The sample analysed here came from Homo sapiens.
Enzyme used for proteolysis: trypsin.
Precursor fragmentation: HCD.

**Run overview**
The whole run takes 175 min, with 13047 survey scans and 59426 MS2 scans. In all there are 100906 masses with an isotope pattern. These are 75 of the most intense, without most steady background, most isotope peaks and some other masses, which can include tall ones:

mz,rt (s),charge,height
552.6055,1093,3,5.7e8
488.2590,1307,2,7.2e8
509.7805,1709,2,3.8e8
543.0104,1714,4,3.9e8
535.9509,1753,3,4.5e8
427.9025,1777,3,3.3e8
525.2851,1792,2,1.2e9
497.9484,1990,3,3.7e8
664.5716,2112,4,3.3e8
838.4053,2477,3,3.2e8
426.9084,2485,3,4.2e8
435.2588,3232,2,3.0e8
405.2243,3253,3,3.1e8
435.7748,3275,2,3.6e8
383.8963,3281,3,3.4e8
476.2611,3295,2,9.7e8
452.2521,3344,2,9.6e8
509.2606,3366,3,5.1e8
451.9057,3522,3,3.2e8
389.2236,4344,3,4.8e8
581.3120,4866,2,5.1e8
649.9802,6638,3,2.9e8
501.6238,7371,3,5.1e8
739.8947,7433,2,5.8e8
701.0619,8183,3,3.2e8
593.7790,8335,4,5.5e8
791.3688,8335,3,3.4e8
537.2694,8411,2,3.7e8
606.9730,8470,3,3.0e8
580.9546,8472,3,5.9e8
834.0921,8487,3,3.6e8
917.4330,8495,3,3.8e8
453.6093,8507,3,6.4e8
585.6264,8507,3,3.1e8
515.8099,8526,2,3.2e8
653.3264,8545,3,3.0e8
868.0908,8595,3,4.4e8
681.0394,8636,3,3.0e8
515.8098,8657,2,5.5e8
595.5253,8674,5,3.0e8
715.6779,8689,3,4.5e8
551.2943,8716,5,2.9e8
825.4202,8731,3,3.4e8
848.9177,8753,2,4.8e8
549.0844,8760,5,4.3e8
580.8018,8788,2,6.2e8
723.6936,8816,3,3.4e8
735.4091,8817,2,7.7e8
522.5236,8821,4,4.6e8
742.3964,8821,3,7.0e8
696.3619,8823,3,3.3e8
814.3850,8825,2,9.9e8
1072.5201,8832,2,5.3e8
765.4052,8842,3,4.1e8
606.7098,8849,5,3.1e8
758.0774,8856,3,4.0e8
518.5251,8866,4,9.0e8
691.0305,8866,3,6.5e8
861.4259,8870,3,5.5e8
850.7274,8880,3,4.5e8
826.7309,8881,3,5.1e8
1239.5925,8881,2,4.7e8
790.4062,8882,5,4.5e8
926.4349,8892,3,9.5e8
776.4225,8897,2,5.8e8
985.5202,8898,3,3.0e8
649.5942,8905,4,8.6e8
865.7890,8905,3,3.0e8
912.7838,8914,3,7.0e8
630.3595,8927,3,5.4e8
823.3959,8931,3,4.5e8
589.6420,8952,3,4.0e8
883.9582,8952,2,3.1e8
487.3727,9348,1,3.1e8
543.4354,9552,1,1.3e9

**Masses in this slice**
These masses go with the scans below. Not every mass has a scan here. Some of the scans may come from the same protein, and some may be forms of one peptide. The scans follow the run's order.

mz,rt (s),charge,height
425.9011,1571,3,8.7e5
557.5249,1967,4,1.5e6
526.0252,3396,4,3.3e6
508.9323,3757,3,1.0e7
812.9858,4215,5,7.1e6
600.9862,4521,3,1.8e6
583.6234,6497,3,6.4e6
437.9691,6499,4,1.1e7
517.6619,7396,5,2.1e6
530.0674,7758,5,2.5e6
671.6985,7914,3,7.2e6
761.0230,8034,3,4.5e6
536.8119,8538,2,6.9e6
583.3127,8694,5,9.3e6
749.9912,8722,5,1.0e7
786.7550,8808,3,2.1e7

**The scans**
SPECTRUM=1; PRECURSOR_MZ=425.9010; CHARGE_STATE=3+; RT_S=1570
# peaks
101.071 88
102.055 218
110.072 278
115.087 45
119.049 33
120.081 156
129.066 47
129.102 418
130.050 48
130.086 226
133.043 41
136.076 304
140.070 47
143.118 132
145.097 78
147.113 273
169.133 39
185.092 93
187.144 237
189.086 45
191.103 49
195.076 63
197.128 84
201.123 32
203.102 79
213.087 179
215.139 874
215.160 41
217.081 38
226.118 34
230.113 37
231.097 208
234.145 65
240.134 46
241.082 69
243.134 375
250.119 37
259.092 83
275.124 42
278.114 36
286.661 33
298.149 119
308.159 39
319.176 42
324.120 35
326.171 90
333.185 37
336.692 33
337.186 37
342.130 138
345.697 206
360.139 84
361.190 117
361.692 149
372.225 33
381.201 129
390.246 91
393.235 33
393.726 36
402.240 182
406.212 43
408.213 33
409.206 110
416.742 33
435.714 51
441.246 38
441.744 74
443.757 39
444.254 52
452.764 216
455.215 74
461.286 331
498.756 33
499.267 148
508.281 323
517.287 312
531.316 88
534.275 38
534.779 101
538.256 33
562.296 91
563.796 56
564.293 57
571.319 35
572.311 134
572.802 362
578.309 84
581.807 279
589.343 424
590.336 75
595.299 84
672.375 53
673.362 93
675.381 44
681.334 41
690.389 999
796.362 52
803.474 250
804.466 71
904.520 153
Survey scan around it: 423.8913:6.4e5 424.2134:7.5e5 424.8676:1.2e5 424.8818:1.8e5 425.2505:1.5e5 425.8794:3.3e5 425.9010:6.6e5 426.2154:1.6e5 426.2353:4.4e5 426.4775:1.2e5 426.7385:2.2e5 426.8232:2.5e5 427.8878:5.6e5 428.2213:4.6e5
Identified fragments: 147.113 y1 +K; 234.145 y2 +S; 390.246 y3 +R; 461.286 y4 +A; 589.343 y5 +Q; 690.389 y6 +T; 345.697 y6(2+); 803.474 y7 +I; 402.240 y7(2+); 904.520 y8 +T; 452.764 y8(2+); 517.287 y9(2+) +E; 581.807 y10(2+) +E; 243.134 b2 +LE; 129.102 y1-H2O; 130.086 y1-NH3; 444.254 y4-NH3; 572.311 y5-NH3; 286.661 y5-NH3(2+); 672.375 y6-H2O; 673.362 y6-NH3; 336.692 y6-H2O(2+); 337.186 y6-NH3(2+); 393.235 y7-H2O(2+); 393.726 y7-NH3(2+); 443.757 y8-H2O(2+); 508.281 y9-H2O(2+); 572.802 y10-H2O(2+); 455.215 b4-H2O; 215.139 a2; 203.102 internal-ET-CO; 213.087 internal-ET-H2O; 230.113 internal-TQ; 231.097 internal-ET; 241.082 internal-EE-H2O; 259.092 internal-EE; 342.130 internal-EET-H2O; 360.139 internal-EET; 101.071 imm Q; 102.055 imm E
Likeliest peptide: LEETITQARSK
Posterior probability: 99%
From: a variant or close relative of Voltage-dependent calcium channel subunit alpha-2/delta-1 (CACNA2D1, P54289)

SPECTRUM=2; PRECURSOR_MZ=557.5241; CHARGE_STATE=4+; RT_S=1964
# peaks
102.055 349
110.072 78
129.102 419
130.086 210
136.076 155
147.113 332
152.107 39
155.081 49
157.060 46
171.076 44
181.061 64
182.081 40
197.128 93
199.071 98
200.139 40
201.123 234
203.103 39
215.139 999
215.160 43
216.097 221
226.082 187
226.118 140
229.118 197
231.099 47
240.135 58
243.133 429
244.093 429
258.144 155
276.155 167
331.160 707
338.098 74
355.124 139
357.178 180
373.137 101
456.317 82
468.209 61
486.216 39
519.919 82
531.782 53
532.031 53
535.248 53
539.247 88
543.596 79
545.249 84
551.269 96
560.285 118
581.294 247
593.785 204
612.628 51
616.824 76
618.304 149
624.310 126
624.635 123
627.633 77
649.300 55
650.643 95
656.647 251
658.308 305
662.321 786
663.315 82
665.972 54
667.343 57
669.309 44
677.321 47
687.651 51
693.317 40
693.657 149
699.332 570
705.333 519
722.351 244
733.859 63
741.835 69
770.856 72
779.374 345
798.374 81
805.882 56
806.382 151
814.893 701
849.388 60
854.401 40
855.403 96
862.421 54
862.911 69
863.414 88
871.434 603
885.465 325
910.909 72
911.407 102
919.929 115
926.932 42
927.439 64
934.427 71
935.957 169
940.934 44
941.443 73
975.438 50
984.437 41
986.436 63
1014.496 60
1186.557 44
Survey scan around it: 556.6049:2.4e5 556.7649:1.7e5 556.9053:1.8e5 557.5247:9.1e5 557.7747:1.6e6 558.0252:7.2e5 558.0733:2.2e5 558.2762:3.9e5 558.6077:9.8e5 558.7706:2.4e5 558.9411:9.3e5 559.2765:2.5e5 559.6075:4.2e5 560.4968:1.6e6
Identified fragments: 147.113 y1 +K; 276.155 y2 +E; 203.103 y3(2+) +E; 849.388 y6 +RQC[Carbamidomethyl]; 986.436 y7 +H; 1186.557 y9 +SL; 593.785 y9(2+); 658.308 y10(2+) +E; 722.351 y11(2+) +K; 779.374 y12(2+) +N; 519.919 y12(3+); 814.893 y13(2+) +A; 543.596 y13(3+); 871.434 y14(2+) +L; 581.294 y14(3+); 935.957 y15(2+) +E; 624.310 y15(3+); 662.321 y16(3+) +N; 705.333 y17(3+) +E; 243.133 b2 +LE; 357.178 b3 +N; 486.216 b4 +E; 129.102 y1-H2O; 130.086 y1-NH3; 258.144 y2-H2O; 649.300 y10-H2O(2+); 770.856 y12-NH3(2+); 805.882 y13-H2O(2+); 806.382 y13-NH3(2+); 862.421 y14-H2O(2+); 927.439 y15-NH3(2+); 468.209 b4-H2O; 215.139 a2; 201.123 internal-SL; 216.097 internal-EN-CO; 226.082 internal-EN-H2O; 244.093 internal-EN; 355.124 internal-ENE-H2O; 373.137 internal-ENE; 102.055 imm E; 110.072 imm H
Likeliest peptide: LENELANKESLHRQC[Carbamidomethyl]EEK
Posterior probability: 99%
From: Liprin-alpha-4 (PPFIA4, O75335)

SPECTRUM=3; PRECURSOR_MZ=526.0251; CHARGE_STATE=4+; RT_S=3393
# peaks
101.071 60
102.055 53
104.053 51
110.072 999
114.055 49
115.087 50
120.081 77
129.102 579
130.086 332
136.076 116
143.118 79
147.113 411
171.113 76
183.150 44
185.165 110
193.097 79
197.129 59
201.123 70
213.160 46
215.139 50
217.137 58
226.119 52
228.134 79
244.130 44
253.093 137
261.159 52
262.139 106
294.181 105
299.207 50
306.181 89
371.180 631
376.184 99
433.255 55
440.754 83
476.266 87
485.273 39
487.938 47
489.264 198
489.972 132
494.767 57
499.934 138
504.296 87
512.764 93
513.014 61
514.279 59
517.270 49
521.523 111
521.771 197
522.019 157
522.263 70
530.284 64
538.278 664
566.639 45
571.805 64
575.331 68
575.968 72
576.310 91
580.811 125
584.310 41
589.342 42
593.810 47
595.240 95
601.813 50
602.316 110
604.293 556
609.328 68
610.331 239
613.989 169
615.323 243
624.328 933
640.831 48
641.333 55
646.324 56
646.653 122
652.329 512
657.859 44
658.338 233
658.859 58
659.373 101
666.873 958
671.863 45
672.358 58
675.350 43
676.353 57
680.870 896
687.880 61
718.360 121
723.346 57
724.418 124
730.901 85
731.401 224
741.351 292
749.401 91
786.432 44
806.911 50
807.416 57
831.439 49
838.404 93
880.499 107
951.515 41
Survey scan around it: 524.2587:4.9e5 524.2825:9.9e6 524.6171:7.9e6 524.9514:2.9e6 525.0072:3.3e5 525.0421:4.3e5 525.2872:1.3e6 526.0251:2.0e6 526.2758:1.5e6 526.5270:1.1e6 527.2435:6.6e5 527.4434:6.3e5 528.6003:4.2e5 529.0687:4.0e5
Identified fragments: 147.113 y1 +K; 262.139 y2 +D; 376.184 y3 +N; 489.264 y4 +L; 604.293 y5 +D; 741.351 y6 +H; 371.180 y6(2+); 433.255 b3 +RYL; 504.296 b4 +A; 575.331 b5 +A; 494.767 b8(2+) +QRE; 530.284 b9(2+) +A; 580.811 b10(2+) +T; 624.328 b11(2+) +S; 680.870 b12(2+) +I; 749.401 b13(2+) +H; 499.934 b13(3+); 806.911 b14(2+) +D; 538.278 b14(3+); 575.968 b15(3+) +L; 613.989 b16(3+) +N; 652.329 b17(3+) +D; 129.102 y1-H2O; 130.086 y1-NH3; 244.130 y2-H2O; 723.346 y6-H2O; 571.805 b10-H2O(2+); 615.323 b11-H2O(2+); 671.863 b12-H2O(2+); 672.358 b12-NH3(2+); 521.523 precursor-H2O(4+); 201.123 internal-SI; 228.134 internal-LN; 253.093 internal-HD; 101.071 imm Q; 102.055 imm E; 110.072 imm H; 136.076 imm Y; 521.771 precursor-H2O(4+)+i; 522.019 precursor-H2O(4+)+2i; 807.416 b14(2+)+i
Likeliest peptide: RYLAAQREATSIHDLNDK
Posterior probability: 99%
From: Liprin-alpha-4 (PPFIA4, O75335)

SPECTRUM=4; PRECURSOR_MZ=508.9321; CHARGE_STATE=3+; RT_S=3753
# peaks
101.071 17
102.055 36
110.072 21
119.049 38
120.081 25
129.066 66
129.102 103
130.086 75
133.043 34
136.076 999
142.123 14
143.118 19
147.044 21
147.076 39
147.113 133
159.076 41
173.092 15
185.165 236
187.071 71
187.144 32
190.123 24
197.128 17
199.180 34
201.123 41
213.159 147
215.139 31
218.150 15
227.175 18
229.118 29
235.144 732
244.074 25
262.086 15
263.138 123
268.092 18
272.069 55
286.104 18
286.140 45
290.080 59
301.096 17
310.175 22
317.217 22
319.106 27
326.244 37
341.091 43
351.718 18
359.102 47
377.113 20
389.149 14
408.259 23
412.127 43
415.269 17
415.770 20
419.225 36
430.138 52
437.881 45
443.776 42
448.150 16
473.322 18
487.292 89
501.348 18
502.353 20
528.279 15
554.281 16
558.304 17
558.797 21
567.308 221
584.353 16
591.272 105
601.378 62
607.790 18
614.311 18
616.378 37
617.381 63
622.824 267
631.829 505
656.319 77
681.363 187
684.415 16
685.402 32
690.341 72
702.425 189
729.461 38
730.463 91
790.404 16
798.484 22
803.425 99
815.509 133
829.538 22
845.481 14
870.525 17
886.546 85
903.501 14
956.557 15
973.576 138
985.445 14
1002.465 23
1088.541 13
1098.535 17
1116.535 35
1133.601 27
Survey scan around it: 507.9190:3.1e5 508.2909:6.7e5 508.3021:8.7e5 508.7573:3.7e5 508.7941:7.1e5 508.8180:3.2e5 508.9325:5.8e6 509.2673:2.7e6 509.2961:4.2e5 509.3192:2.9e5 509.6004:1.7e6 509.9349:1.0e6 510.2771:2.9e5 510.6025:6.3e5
Identified fragments: 147.113 y1 +K; 317.217 y3 +GL; 473.322 y4 +R; 601.378 y5 +Q; 702.425 y6 +T; 351.718 y6(2+); 815.509 y7 +L; 408.259 y7(2+); 886.546 y8 +A; 443.776 y8(2+); 973.576 y9 +S; 487.292 y9(2+); 1133.601 y10 +C[Carbamidomethyl]; 567.308 y10(2+); 631.829 y11(2+) +E; 681.363 y12(2+) +V; 263.138 b2 +YV; 129.102 y1-H2O; 130.086 y1-NH3; 584.353 y5-NH3; 684.415 y6-H2O; 685.402 y6-NH3; 798.484 y7-NH3; 956.557 y9-NH3; 558.304 y10-H2O(2+); 558.797 y10-NH3(2+); 622.824 y11-H2O(2+); 235.144 a2; 159.076 internal-SA; 187.144 internal-LT-CO; 197.128 internal-LT-H2O; 201.123 internal-VE-CO; 215.139 internal-LT; 229.118 internal-VE; 262.086 internal-EC[Carbamidomethyl]-CO; 272.069 internal-EC[Carbamidomethyl]-H2O; 290.080 internal-EC[Carbamidomethyl]; 301.096 internal-C[Carbamidomethyl]SA-H2O; 319.106 internal-C[Carbamidomethyl]SA; 359.102 internal-EC[Carbamidomethyl]S-H2O; 377.113 internal-EC[Carbamidomethyl]S; 389.149 internal-VEC[Carbamidomethyl]; 448.150 internal-EC[Carbamidomethyl]SA; 101.071 imm Q; 102.055 imm E; 133.043 imm C(cam); 136.076 imm Y
Likeliest peptide: YVEC[Carbamidomethyl]SALTQRGLK
Posterior probability: 99%
From: a variant or close relative of Cell division control protein 42 homolog (CDC42, P60953)

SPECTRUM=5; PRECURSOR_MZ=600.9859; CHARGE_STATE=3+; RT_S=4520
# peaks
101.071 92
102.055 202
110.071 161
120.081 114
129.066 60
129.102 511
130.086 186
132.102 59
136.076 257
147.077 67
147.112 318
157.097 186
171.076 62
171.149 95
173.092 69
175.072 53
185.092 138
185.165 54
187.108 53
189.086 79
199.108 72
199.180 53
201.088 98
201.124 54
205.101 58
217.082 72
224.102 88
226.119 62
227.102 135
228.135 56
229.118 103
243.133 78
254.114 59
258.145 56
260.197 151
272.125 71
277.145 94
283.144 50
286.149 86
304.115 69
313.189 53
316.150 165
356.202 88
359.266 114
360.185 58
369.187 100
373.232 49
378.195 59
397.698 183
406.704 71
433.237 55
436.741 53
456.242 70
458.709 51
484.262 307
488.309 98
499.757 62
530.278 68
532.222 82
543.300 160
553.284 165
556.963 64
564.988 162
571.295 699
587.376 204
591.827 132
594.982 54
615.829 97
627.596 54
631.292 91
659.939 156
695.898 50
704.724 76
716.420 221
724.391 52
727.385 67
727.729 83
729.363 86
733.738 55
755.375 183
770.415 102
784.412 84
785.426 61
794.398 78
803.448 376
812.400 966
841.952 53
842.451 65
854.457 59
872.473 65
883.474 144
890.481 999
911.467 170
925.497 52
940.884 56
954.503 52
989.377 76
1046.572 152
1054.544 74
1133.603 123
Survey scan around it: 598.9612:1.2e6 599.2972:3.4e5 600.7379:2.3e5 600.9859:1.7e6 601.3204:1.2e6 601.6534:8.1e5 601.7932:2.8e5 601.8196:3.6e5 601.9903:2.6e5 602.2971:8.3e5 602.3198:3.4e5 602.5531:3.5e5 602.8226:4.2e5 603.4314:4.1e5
Identified fragments: 147.112 y1 +K; 260.197 y2 +L; 359.266 y3 +V; 488.309 y4 +E; 587.376 y5 +V; 716.420 y6 +E; 803.448 y7 +S; 890.481 y8 +S; 1046.572 y10 +GV; 1133.603 y11 +S; 615.829 y12(2+) +P; 356.202 b3 +RQA; 484.262 b4 +Q; 571.295 b5 +S; 286.149 b5(2+); 755.375 b7 +PS; 378.195 b7(2+); 812.400 b8 +G; 406.704 b8(2+); 911.467 b9 +V; 456.242 b9(2+); 499.757 b10(2+) +S; 129.102 y1-H2O; 130.086 y1-NH3; 872.473 y8-H2O; 436.741 y8-H2O(2+); 553.284 b5-H2O; 277.145 b5-H2O(2+); 369.187 b7-H2O(2+); 794.398 b8-H2O; 397.698 b8-H2O(2+); 543.300 a5; 727.385 a7; 883.474 a9; 594.982 precursor-H2O(3+); 147.077 internal-SS-CO; 157.097 internal-GV; 175.072 internal-SS; 185.092 internal-SP; 187.108 internal-VS; 189.086 internal-SE-CO; 201.124 internal-EV-CO; 217.082 internal-SE; 229.118 internal-EV; 254.114 internal-SPS-H2O; 272.125 internal-SPS; 304.115 internal-SSE; 316.150 internal-SEV; 101.071 imm Q; 102.055 imm E
Likeliest peptide: RQAQSPSGVSSEVEVLK
Posterior probability: 99%
From: Liprin-alpha-4 (PPFIA4, O75335) (or a close relative)

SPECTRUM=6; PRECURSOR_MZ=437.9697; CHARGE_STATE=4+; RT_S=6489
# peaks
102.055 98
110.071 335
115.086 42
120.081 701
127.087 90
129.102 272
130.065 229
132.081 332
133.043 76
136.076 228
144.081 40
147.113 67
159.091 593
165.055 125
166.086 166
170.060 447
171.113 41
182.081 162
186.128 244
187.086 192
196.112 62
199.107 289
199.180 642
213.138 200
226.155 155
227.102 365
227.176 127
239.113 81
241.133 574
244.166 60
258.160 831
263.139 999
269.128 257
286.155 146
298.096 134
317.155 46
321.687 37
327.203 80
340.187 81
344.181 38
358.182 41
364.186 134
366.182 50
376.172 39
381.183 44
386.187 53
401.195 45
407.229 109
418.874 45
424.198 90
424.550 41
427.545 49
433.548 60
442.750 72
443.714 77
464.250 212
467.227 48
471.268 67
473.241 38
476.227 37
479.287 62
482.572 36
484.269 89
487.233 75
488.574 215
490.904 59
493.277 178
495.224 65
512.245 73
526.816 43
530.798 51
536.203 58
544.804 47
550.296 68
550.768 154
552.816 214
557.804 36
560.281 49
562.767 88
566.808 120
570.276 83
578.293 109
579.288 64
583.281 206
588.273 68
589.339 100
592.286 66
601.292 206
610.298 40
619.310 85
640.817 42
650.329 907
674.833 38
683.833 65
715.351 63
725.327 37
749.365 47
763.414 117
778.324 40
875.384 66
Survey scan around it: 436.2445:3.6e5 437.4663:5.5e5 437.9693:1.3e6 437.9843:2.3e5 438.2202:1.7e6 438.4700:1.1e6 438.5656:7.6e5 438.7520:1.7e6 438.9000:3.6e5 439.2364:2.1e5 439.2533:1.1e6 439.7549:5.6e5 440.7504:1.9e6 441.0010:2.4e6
Identified fragments: 166.086 y1 +F; 263.139 y2 +P; 364.186 y3 +T; 589.339 y5 +PK; 749.365 y6 +C[Carbamidomethyl]; 443.714 y7(2+) +H; 562.767 y9(2+) +TH; 619.310 y10(2+) +I; 683.833 y11(2+) +E; 488.574 y12(3+) +P; 286.155 b2 +WV; 512.245 b4 +PE; 366.182 y6-H2O(2+); 674.833 y11-H2O(2+); 258.160 a2; 327.203 internal-PKT; 340.187 internal-PEI; 344.181 internal-EIT; 376.172 internal-THH; 386.187 internal-C[Carbamidomethyl]PK; 487.233 internal-C[Carbamidomethyl]PKT; 536.203 internal-THHC[Carbamidomethyl]; 578.293 internal-PEITH; 715.351 internal-PEITHH; 102.055 imm E; 110.071 imm H; 120.081 imm F; 133.043 imm C(cam); 159.091 imm W
Likeliest peptide: WVPEITHHC[Carbamidomethyl]PKTPF
Posterior probability: 99%
From: Cell division control protein 42 homolog (CDC42, P60953)

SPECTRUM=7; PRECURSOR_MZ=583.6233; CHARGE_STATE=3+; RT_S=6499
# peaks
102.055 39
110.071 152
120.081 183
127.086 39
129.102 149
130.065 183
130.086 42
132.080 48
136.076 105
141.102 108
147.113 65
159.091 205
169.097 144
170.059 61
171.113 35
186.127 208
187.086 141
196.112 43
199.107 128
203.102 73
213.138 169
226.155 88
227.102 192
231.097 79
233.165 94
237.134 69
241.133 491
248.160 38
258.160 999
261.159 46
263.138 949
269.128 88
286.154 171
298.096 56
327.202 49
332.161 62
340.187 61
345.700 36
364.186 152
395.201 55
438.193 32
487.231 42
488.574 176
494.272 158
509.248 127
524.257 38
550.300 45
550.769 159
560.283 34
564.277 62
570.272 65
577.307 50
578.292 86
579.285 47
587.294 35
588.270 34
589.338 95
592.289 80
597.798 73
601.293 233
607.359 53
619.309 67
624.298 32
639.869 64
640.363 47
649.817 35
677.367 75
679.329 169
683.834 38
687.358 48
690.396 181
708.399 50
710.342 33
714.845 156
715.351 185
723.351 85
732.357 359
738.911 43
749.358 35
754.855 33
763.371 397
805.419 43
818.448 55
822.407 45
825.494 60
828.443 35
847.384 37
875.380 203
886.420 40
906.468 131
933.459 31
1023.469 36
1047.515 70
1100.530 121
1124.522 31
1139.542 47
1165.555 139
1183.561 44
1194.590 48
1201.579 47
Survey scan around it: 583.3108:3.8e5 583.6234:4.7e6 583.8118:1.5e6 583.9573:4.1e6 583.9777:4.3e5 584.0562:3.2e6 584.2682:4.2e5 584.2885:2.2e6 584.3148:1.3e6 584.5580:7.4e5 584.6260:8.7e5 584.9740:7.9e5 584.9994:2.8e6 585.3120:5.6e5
The same neutral mass as scan 6, in a different charge state and at about the same time. Shared peaks include that scan's b2, y2, y3, y5, y6, y10(2+), y11(2+) and y12(3+).
Identified fragments: 263.138 y2 +PF; 364.186 y3 +T; 589.338 y5 +PK; 749.358 y6 +C[Carbamidomethyl]; 886.420 y7 +H; 1023.469 y8 +H; 1124.522 y9 +T; 619.309 y10(2+) +I; 683.834 y11(2+) +E; 732.357 y12(2+) +P; 488.574 y12(3+); 286.154 b2 +WV; 723.351 y12-H2O(2+); 258.160 a2; 327.202 internal-PKT; 340.187 internal-PEI; 487.231 internal-C[Carbamidomethyl]PKT; 578.292 internal-PEITH; 715.351 internal-PEITHH; 102.055 imm E; 110.071 imm H; 120.081 imm F; 159.091 imm W
Likeliest peptide: WVPEITHHC[Carbamidomethyl]PKTPF
Posterior probability: 99%
From: Cell division control protein 42 homolog (CDC42, P60953)

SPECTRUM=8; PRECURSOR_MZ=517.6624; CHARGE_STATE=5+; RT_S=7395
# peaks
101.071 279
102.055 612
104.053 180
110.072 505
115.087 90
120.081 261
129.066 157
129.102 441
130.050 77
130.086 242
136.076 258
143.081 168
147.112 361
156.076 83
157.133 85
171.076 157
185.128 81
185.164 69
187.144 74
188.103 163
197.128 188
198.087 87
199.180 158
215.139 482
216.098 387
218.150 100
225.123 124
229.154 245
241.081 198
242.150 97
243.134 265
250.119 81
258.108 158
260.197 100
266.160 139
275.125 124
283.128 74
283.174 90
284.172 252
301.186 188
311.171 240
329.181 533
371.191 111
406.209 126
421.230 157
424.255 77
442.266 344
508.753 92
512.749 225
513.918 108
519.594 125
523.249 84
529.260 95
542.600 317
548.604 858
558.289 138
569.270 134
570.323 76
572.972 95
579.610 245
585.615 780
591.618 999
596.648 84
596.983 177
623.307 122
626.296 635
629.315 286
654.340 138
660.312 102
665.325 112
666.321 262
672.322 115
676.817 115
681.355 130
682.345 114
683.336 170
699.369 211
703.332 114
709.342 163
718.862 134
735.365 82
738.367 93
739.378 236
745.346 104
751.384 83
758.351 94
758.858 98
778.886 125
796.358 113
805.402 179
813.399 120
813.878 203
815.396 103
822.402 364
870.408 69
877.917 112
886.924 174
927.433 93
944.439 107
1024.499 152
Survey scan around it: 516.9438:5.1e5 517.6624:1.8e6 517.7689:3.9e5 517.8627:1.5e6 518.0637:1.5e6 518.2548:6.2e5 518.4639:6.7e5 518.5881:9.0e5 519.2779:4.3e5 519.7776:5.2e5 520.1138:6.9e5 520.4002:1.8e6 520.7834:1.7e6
Identified fragments: 147.112 y1 +K; 284.172 y2 +H; 421.230 y3 +H; 558.289 y4 +H; 815.396 y6 +EQ; 944.439 y7 +E; 529.260 y8(2+) +I; 735.365 y11(2+) +QRQ; 778.886 y12(2+) +S; 519.594 y12(3+); 822.402 y13(2+) +S; 548.604 y13(3+); 886.924 y14(2+) +E; 591.618 y14(3+); 629.315 y15(3+) +L; 672.322 y16(3+) +E; 216.098 b2 +NT; 329.181 b3 +L; 442.266 b4 +I; 570.323 b5 +Q; 699.369 b6 +E; 813.399 b20(3+); 129.102 y1-H2O; 130.086 y1-NH3; 266.160 y2-H2O; 877.917 y14-H2O(2+); 198.087 b2-H2O; 311.171 b3-H2O; 424.255 b4-H2O; 681.355 b6-H2O; 682.345 b6-NH3; 188.103 a2; 301.186 a3; 187.144 internal-TL-CO; 197.128 internal-TL-H2O; 215.139 internal-TL; 225.123 internal-EL-H2O; 242.150 internal-IQ; 243.134 internal-EL; 258.108 internal-QE; 275.125 internal-HH; 371.191 internal-IQE; 101.071 imm Q; 102.055 imm E; 110.072 imm H
Likeliest peptide: NTLIQELESSQRQIEEQHHHK
Posterior probability: 99%
From: Liprin-alpha-4 (PPFIA4, O75335)

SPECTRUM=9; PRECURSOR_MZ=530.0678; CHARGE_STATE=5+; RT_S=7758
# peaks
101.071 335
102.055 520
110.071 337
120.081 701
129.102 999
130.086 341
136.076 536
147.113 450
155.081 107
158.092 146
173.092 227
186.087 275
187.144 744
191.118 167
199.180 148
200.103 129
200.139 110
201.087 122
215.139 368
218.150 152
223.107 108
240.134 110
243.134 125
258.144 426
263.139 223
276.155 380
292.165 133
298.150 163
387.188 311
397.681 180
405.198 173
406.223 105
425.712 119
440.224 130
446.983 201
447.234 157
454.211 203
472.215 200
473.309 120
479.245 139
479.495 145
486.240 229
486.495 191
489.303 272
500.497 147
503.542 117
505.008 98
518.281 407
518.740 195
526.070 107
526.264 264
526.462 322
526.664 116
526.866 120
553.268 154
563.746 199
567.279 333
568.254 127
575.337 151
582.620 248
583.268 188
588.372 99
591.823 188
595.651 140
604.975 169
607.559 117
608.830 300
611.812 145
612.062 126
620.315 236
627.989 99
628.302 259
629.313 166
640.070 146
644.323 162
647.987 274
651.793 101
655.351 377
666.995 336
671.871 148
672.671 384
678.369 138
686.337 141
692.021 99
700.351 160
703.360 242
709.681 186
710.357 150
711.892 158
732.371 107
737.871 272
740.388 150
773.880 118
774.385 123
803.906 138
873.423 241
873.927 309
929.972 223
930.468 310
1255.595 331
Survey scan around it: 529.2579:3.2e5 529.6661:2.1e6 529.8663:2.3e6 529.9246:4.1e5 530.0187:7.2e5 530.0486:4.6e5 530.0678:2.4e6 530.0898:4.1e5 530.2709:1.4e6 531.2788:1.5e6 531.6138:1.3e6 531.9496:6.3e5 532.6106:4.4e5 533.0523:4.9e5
Identified fragments: 147.113 y1 +K; 276.155 y2 +E; 405.198 y3 +E; 518.281 y4 +L; 703.360 y6 +GQ; 671.871 y11(2+); 201.087 b2 +AE; 397.681 b7(2+); 518.740 b9(2+) +IE; 583.268 b10(2+) +E; 651.793 b11(2+) +H; 567.279 b14(3+) +LRQ; 604.975 b15(3+) +L; 647.987 b16(3+) +E; 666.995 b17(3+) +G; 709.681 b18(3+) +Q; 129.102 y1-H2O; 130.086 y1-NH3; 258.144 y2-H2O; 387.188 y3-H2O; 629.313 y5-NH3; 686.337 y6-NH3; 173.092 a2; 526.070 precursor-H2O(5+); 526.264 precursor-NH3(5+); 101.071 imm Q; 102.055 imm E; 110.071 imm H; 526.462 precursor-NH3(5+)+i; 526.664 precursor-NH3(5+)+2i; 526.866 precursor-NH3(5+)+3i
Likeliest peptide: AEERHGNIEEHLRQLEGQLEEK via the M+2 peak
Posterior probability: 99%
From: Liprin-alpha-4 (PPFIA4, O75335)

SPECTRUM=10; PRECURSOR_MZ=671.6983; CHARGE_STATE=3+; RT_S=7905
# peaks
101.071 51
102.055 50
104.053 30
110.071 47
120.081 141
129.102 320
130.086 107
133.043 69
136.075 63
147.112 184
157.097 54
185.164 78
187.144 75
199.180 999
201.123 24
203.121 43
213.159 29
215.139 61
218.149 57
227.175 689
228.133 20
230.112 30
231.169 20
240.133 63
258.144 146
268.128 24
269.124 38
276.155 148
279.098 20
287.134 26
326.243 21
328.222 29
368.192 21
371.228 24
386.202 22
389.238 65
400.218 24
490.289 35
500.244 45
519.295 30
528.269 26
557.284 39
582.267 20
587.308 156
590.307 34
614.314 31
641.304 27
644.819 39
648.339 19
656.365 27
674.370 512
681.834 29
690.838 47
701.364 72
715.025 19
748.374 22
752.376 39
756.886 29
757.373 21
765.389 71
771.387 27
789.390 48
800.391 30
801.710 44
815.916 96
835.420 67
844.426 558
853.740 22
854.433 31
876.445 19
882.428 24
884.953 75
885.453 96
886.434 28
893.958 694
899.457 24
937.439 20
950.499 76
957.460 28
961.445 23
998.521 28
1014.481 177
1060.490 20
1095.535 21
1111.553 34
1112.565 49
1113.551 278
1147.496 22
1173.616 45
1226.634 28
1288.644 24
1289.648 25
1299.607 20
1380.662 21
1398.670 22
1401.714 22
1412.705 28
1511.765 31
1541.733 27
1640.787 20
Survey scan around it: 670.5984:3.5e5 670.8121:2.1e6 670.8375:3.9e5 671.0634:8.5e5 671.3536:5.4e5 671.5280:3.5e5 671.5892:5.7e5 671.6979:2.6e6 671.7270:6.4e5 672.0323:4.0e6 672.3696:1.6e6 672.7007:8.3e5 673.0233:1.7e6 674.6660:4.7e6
Identified fragments: 147.112 y1 +K; 276.155 y2 +E; 389.238 y3 +I; 490.289 y4 +T; 674.370 y6 +PS; 789.390 y7 +D; 1173.616 y10 +LRD; 587.308 y10(2+); 1288.644 y11 +D; 644.819 y11(2+); 1401.714 y12 +I; 701.364 y12(2+); 765.389 y13(2+) +Q; 815.916 y14(2+) +T; 844.426 y15(2+) +G; 893.958 y16(2+) +V; 950.499 y17(2+) +L; 227.175 b2 +LL; 326.243 b3 +V; 129.102 y1-H2O; 130.086 y1-NH3; 258.144 y2-H2O; 371.228 y3-H2O; 656.365 y6-H2O; 771.387 y7-H2O; 1511.765 y13-H2O; 756.886 y13-NH3(2+); 835.420 y15-H2O(2+); 884.953 y16-H2O(2+); 885.453 y16-NH3(2+); 199.180 a2; 157.097 internal-VG; 185.164 internal-LV-CO; 187.144 internal-TI-CO; 213.159 internal-LV; 215.139 internal-TI; 230.112 internal-TQ; 269.124 internal-GTQ-H2O; 287.134 internal-GTQ; 386.202 internal-VGTQ; 400.218 internal-GTQI; 500.244 internal-DLRD; 528.269 internal-PSTIE; 101.071 imm Q; 102.055 imm E; 1289.648 y11+i
Likeliest peptide: LLVGTQIDLRDDPSTIEK
Posterior probability: 99%
From: Cell division control protein 42 homolog (CDC42, P60953)

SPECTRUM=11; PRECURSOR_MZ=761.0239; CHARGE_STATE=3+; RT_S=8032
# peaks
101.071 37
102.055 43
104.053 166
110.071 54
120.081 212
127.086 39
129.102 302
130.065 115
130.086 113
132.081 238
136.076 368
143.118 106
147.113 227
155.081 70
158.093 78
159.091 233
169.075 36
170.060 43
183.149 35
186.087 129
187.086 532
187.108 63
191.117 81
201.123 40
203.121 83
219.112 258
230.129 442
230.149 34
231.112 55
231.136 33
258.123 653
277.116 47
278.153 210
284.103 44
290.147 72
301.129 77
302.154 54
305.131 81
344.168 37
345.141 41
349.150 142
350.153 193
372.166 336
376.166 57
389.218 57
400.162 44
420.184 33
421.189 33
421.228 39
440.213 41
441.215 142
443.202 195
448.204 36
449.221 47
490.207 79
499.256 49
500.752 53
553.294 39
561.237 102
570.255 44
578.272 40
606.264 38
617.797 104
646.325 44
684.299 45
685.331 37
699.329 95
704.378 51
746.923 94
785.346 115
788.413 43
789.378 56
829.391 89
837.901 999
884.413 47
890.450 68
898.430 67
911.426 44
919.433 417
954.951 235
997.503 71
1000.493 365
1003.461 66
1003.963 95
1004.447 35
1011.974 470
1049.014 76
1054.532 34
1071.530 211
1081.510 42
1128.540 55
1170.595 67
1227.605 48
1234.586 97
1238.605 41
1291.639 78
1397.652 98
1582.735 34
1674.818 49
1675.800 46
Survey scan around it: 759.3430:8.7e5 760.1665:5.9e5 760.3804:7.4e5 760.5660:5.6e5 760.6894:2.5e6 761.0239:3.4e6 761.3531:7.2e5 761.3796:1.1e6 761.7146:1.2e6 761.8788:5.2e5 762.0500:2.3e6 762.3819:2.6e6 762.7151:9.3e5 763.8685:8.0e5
Identified fragments: 147.113 y1 +K; 278.153 y2 +M; 441.215 y3 +Y; 570.255 y4 +E; 684.299 y5 +N; 785.346 y6 +T; 898.430 y7 +I; 997.503 y8 +V; 499.256 y8(2+); 789.378 y12(2+); 837.901 y13(2+) +P; 919.433 y14(2+) +Y; 954.951 y15(2+) +A; 1011.974 y16(2+) +N; 258.123 b2 +AW; 372.166 b3 +N; 443.202 b4 +A; 606.264 b5 +Y; 129.102 y1-H2O; 130.086 y1-NH3; 277.116 y4-NH3(2+); 1081.510 y9-NH3; 1397.652 y11-NH3; 699.329 y11-NH3(2+); 829.391 y13-NH3(2+); 1003.461 y16-NH3(2+); 911.426 b15-H2O(2+); 230.129 a2; 344.168 a3; 578.272 a5; 158.093 internal-NA-CO; 186.087 internal-NA; 201.123 internal-TV; 301.129 internal-WN; 345.141 internal-TNE; 349.150 internal-NAY; 102.055 imm E; 104.053 imm M; 136.076 imm Y; 159.091 imm W; 1003.963 y16-NH3(2+)+i
Likeliest peptide: AWNAYPYC[Carbamidomethyl]RTVITNEYMK via the M+1 peak
Posterior probability: 95%
From: Phosphatidylinositol transfer protein alpha isoform (PITPNA, Q00169)

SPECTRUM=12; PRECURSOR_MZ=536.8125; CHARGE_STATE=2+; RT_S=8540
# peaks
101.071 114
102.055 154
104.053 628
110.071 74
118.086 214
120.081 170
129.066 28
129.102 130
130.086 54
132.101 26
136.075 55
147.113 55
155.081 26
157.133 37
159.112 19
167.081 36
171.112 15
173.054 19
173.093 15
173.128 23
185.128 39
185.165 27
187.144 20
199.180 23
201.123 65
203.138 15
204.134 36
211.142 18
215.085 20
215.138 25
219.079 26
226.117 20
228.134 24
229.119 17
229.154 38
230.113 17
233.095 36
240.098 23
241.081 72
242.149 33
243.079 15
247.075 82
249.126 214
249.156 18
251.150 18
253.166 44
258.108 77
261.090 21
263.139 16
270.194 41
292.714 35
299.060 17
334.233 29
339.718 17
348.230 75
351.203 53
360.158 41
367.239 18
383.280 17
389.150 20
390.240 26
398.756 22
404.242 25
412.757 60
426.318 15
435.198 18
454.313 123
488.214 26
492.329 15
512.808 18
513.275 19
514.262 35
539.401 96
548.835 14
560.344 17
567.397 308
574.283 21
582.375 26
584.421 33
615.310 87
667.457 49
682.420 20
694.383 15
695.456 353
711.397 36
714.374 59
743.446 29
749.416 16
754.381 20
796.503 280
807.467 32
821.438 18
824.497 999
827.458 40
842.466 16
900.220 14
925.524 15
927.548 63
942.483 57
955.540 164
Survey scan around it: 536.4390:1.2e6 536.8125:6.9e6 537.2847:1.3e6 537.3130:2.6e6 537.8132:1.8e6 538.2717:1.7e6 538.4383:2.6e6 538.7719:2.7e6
Identified fragments: 118.086 y1 +V; 249.126 y2 +M; 270.194 b2 +LR; 383.280 b3 +L; 454.313 b4 +A; 567.397 b5 +I; 695.456 b6 +Q; 348.230 b6(2+); 824.497 b7 +E; 412.757 b7(2+); 955.540 b8 +M; 360.158 y3-H2O; 488.214 y4-H2O; 253.166 b2-NH3; 339.718 b6-NH3(2+); 807.467 b7-NH3; 404.242 b7-NH3(2+); 426.318 a4; 539.401 a5; 667.457 a6; 796.503 a7; 927.548 a8; 157.133 internal-LA-CO; 185.128 internal-LA; 230.113 internal-QE-CO; 233.095 internal-EM-CO; 240.098 internal-QE-H2O; 242.149 internal-IQ; 243.079 internal-EM-H2O; 258.108 internal-QE; 261.090 internal-EM; 389.150 internal-QEM; 101.071 imm Q; 102.055 imm E; 104.053 imm M
Likeliest peptide: LRLAIQEMV
Posterior probability: 99%
From: Liprin-alpha-4 (PPFIA4, O75335) (or a close relative)

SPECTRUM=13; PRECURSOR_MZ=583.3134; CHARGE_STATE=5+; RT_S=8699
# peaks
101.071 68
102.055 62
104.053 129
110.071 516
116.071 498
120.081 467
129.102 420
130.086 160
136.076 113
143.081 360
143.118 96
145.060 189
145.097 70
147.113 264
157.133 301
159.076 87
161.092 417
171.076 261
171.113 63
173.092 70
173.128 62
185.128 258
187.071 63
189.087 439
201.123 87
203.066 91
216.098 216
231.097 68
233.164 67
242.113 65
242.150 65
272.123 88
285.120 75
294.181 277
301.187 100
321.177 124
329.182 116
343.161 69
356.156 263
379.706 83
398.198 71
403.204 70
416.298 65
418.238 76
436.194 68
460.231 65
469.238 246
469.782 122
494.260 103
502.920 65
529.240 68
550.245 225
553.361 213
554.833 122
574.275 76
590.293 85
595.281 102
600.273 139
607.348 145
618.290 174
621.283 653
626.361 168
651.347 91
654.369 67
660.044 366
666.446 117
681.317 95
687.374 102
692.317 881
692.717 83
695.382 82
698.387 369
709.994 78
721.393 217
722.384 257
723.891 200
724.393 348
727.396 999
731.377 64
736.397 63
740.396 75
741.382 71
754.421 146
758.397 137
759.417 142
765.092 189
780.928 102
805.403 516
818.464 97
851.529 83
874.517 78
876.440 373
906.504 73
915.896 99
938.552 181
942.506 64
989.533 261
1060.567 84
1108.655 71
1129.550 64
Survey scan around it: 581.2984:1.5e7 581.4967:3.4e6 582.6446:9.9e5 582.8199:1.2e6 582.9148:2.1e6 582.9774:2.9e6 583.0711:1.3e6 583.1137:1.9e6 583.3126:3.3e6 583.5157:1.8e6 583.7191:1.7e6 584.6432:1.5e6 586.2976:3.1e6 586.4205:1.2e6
Identified fragments: 147.113 y1 +K; 416.298 y3 +RL; 553.361 y4 +H; 666.446 y5 +L; 938.552 y8 +SNA; 469.782 y8(2+); 1108.655 y10 +GI; 554.833 y10(2+); 874.517 y15(2+); 626.361 y16(3+) +E; 660.044 y17(3+) +T; 698.387 y18(3+) +D; 727.396 y19(3+) +S; 765.092 y20(3+) +L; 145.060 b2 +SG; 216.098 b3 +A; 329.182 b4 +I; 618.290 b7 +MSA; 731.377 b8 +L; 129.102 y1-H2O; 130.086 y1-NH3; 529.240 b6-H2O; 301.187 a4; 590.293 a7; 242.150 internal-GAI; 403.204 internal-AIMS; 101.071 imm Q; 102.055 imm E; 104.053 imm M; 110.071 imm H
Likeliest peptide: SGAIMSALSDTEIQREIGISNALHRLK via the M+2 peak
Posterior probability: 95%
Next best: SGAIMSALSDTEIQ[Deamidated]REIGISNALHRLK via the M+1 peak [5%]
From: Liprin-alpha-4 (PPFIA4, O75335)

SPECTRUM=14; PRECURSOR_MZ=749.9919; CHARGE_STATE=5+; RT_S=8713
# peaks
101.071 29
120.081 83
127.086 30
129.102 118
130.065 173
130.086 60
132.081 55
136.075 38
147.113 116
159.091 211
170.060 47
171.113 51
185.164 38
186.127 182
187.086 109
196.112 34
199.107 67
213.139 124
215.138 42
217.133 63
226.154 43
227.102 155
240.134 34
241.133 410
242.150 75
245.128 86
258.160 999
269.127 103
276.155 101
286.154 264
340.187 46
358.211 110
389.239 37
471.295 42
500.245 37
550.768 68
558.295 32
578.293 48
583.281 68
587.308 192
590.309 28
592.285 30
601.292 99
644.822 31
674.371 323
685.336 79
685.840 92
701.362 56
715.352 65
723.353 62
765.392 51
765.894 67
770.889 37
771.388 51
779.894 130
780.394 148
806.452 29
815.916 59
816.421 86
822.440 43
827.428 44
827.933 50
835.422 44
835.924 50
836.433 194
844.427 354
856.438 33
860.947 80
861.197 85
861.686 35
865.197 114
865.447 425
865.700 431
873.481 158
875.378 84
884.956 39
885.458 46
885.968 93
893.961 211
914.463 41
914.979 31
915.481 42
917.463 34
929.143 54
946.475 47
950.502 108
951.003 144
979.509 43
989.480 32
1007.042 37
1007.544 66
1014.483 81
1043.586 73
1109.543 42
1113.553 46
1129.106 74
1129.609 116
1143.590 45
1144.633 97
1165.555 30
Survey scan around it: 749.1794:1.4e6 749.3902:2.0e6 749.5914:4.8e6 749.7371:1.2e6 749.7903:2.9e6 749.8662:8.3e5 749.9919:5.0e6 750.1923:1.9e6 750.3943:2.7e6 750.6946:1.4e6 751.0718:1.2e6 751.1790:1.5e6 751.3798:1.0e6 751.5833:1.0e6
Identified fragments: 147.113 y1 +K; 276.155 y2 +E; 389.239 y3 +I; 674.371 y6 +PST; 587.308 y10(2+); 644.822 y11(2+) +D; 701.362 y12(2+) +I; 765.392 y13(2+) +Q; 815.916 y14(2+) +T; 844.427 y15(2+) +G; 893.961 y16(2+) +V; 950.502 y17(2+) +L; 1007.042 y18(2+) +L; 1129.106 y20(2+) +PF; 286.154 b2 +WV; 129.102 y1-H2O; 130.086 y1-NH3; 771.388 y7-H2O; 835.422 y15-H2O(2+); 884.956 y16-H2O(2+); 258.160 a2; 340.187 internal-PEI; 358.211 internal-PFL; 471.295 internal-PFLL; 500.245 internal-DLRD; 578.293 internal-PEITH; 715.352 internal-PEITHH; 101.071 imm Q; 120.081 imm F; 159.091 imm W; 765.894 y13(2+)+i; 816.421 y14(2+)+i; 835.924 y15-H2O(2+)+i; 836.433 y15-H2O(2+)+2i; 885.458 y16-H2O(2+)+i; 951.003 y17(2+)+i; 1007.544 y18(2+)+i; 1129.609 y20(2+)+i
Likeliest peptide: WVPEITHHC[Carbamidomethyl]PKTPFLLVGTQIDLRDDPSTIEK via the M+3 peak
Posterior probability: 90%
From: Cell division control protein 42 homolog (CDC42, P60953)

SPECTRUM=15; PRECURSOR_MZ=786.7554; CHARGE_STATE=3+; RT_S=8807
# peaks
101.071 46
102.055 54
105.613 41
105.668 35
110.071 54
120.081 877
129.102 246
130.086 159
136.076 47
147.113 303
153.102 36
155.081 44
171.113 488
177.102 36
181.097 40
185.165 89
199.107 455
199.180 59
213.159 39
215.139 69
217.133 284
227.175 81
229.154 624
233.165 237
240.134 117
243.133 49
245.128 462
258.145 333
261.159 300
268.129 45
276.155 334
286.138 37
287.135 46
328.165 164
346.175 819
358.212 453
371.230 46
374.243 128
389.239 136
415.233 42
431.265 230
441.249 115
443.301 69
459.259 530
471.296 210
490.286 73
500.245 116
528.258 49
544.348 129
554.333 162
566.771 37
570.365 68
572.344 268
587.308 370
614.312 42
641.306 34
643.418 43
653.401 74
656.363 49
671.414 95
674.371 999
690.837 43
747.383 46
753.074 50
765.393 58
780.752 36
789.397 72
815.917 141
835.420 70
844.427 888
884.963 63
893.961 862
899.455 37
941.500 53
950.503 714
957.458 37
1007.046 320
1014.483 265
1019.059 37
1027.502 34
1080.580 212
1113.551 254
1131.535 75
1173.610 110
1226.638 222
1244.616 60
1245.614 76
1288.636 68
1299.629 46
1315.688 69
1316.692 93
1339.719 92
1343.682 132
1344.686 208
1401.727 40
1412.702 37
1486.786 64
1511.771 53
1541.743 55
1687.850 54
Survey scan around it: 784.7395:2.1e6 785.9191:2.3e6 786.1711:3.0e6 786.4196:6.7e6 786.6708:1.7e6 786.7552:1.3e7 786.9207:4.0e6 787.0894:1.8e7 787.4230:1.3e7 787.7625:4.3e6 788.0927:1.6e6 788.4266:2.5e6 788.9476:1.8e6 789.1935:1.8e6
Relative to scan 10, the neutral mass is about 345.17 Da heavier. The peaks in common include that scan's y10(2+), y11, y12, y13(2+), y14(2+), y15(2+), y16(2+) and y17(2+). Shifted by that mass: that scan's b2 to 572.344 (b5 here), b3 to 671.414 (b6 here).
Identified fragments: 147.113 y1 +K; 276.155 y2 +E; 389.239 y3 +I; 490.286 y4 +T; 674.371 y6 +PS; 789.397 y7 +D; 1173.610 y10 +LRD; 587.308 y10(2+); 1288.636 y11 +D; 1401.727 y12 +I; 765.393 y13(2+) +Q; 815.917 y14(2+) +T; 1687.850 y15 +G; 844.427 y15(2+); 893.961 y16(2+) +V; 950.503 y17(2+) +L; 1007.046 y18(2+) +L; 1080.580 y19(2+) +F; 753.074 y20(3+) +P; 199.107 b2 +TP; 346.175 b3 +F; 459.259 b4 +L; 572.344 b5 +L; 671.414 b6 +V; 129.102 y1-H2O; 130.086 y1-NH3; 258.145 y2-H2O; 371.230 y3-H2O; 656.363 y6-H2O; 1511.771 y13-H2O; 835.420 y15-H2O(2+); 884.963 y16-H2O(2+); 941.500 y17-H2O(2+); 181.097 b2-H2O; 328.165 b3-H2O; 441.249 b4-H2O; 554.333 b5-H2O; 653.401 b6-H2O; 171.113 a2; 431.265 a4; 544.348 a5; 643.418 a6; 780.752 precursor-H2O(3+); 185.165 internal-LV-CO; 199.180 internal-LL-CO; 213.159 internal-LV; 215.139 internal-TI; 217.133 internal-PF-CO; 227.175 internal-LL; 233.165 internal-FL-CO; 243.133 internal-IE; 245.128 internal-PF; 261.159 internal-FL; 268.129 internal-PST-H2O; 286.138 internal-PST; 287.135 internal-GTQ; 358.212 internal-PFL; 374.243 internal-FLL; 471.296 internal-PFLL; 500.245 internal-DLRD; 570.365 internal-PFLLV; 101.071 imm Q; 102.055 imm E; 120.081 imm F
Likeliest peptide: TPFLLVGTQIDLRDDPSTIEK
Posterior probability: 99%
From: Cell division control protein 42 homolog (CDC42, P60953)

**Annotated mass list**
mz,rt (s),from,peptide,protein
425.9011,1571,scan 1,LEETITQARSK,a variant or close relative of CACNA2D1
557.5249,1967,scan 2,LENELANKESLHRQC[Carbamidomethyl]EEK,PPFIA4
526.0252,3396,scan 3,RYLAAQREATSIHDLNDK,PPFIA4
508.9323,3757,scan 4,YVEC[Carbamidomethyl]SALTQRGLK,a variant or close relative of CDC42
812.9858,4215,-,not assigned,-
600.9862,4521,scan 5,RQAQSPSGVSSEVEVLK,PPFIA4 (or a close relative)
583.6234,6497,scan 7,WVPEITHHC[Carbamidomethyl]PKTPF,CDC42
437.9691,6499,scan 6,WVPEITHHC[Carbamidomethyl]PKTPF,CDC42
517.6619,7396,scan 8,NTLIQELESSQRQIEEQHHHK,PPFIA4
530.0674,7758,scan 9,AEERHGNIEEHLRQLEGQLEEK via the M+2 peak,PPFIA4
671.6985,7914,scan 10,LLVGTQIDLRDDPSTIEK,CDC42
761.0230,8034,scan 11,AWNAYPYC[Carbamidomethyl]RTVITNEYMK via the M+1 peak,PITPNA
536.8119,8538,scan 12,LRLAIQEMV,PPFIA4 (or a close relative)
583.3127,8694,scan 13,SGAIMSALSDTEIQREIGISNALHRLK via the M+2 peak,PPFIA4
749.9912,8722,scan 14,WVPEITHHC[Carbamidomethyl]PKTPFLLVGTQIDLRDDPSTIEK via the M+3 peak,CDC42
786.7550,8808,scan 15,TPFLLVGTQIDLRDDPSTIEK,CDC42

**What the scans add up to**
- Scans 2, 3, 5, 8, 9, 12 and 13: 7 peptides of Liprin-alpha-4 (PPFIA4, O75335). These scans cover residues 136-152, 304-339, 381-402, 457-477 and 858-893 of its 1185 residues. 2 of the peptides could also come from a close relative.
- Scans 4, 6, 7, 10, 14 and 15: 5 peptides of Cell division control protein 42 homolog (CDC42, P60953) or of its close relatives.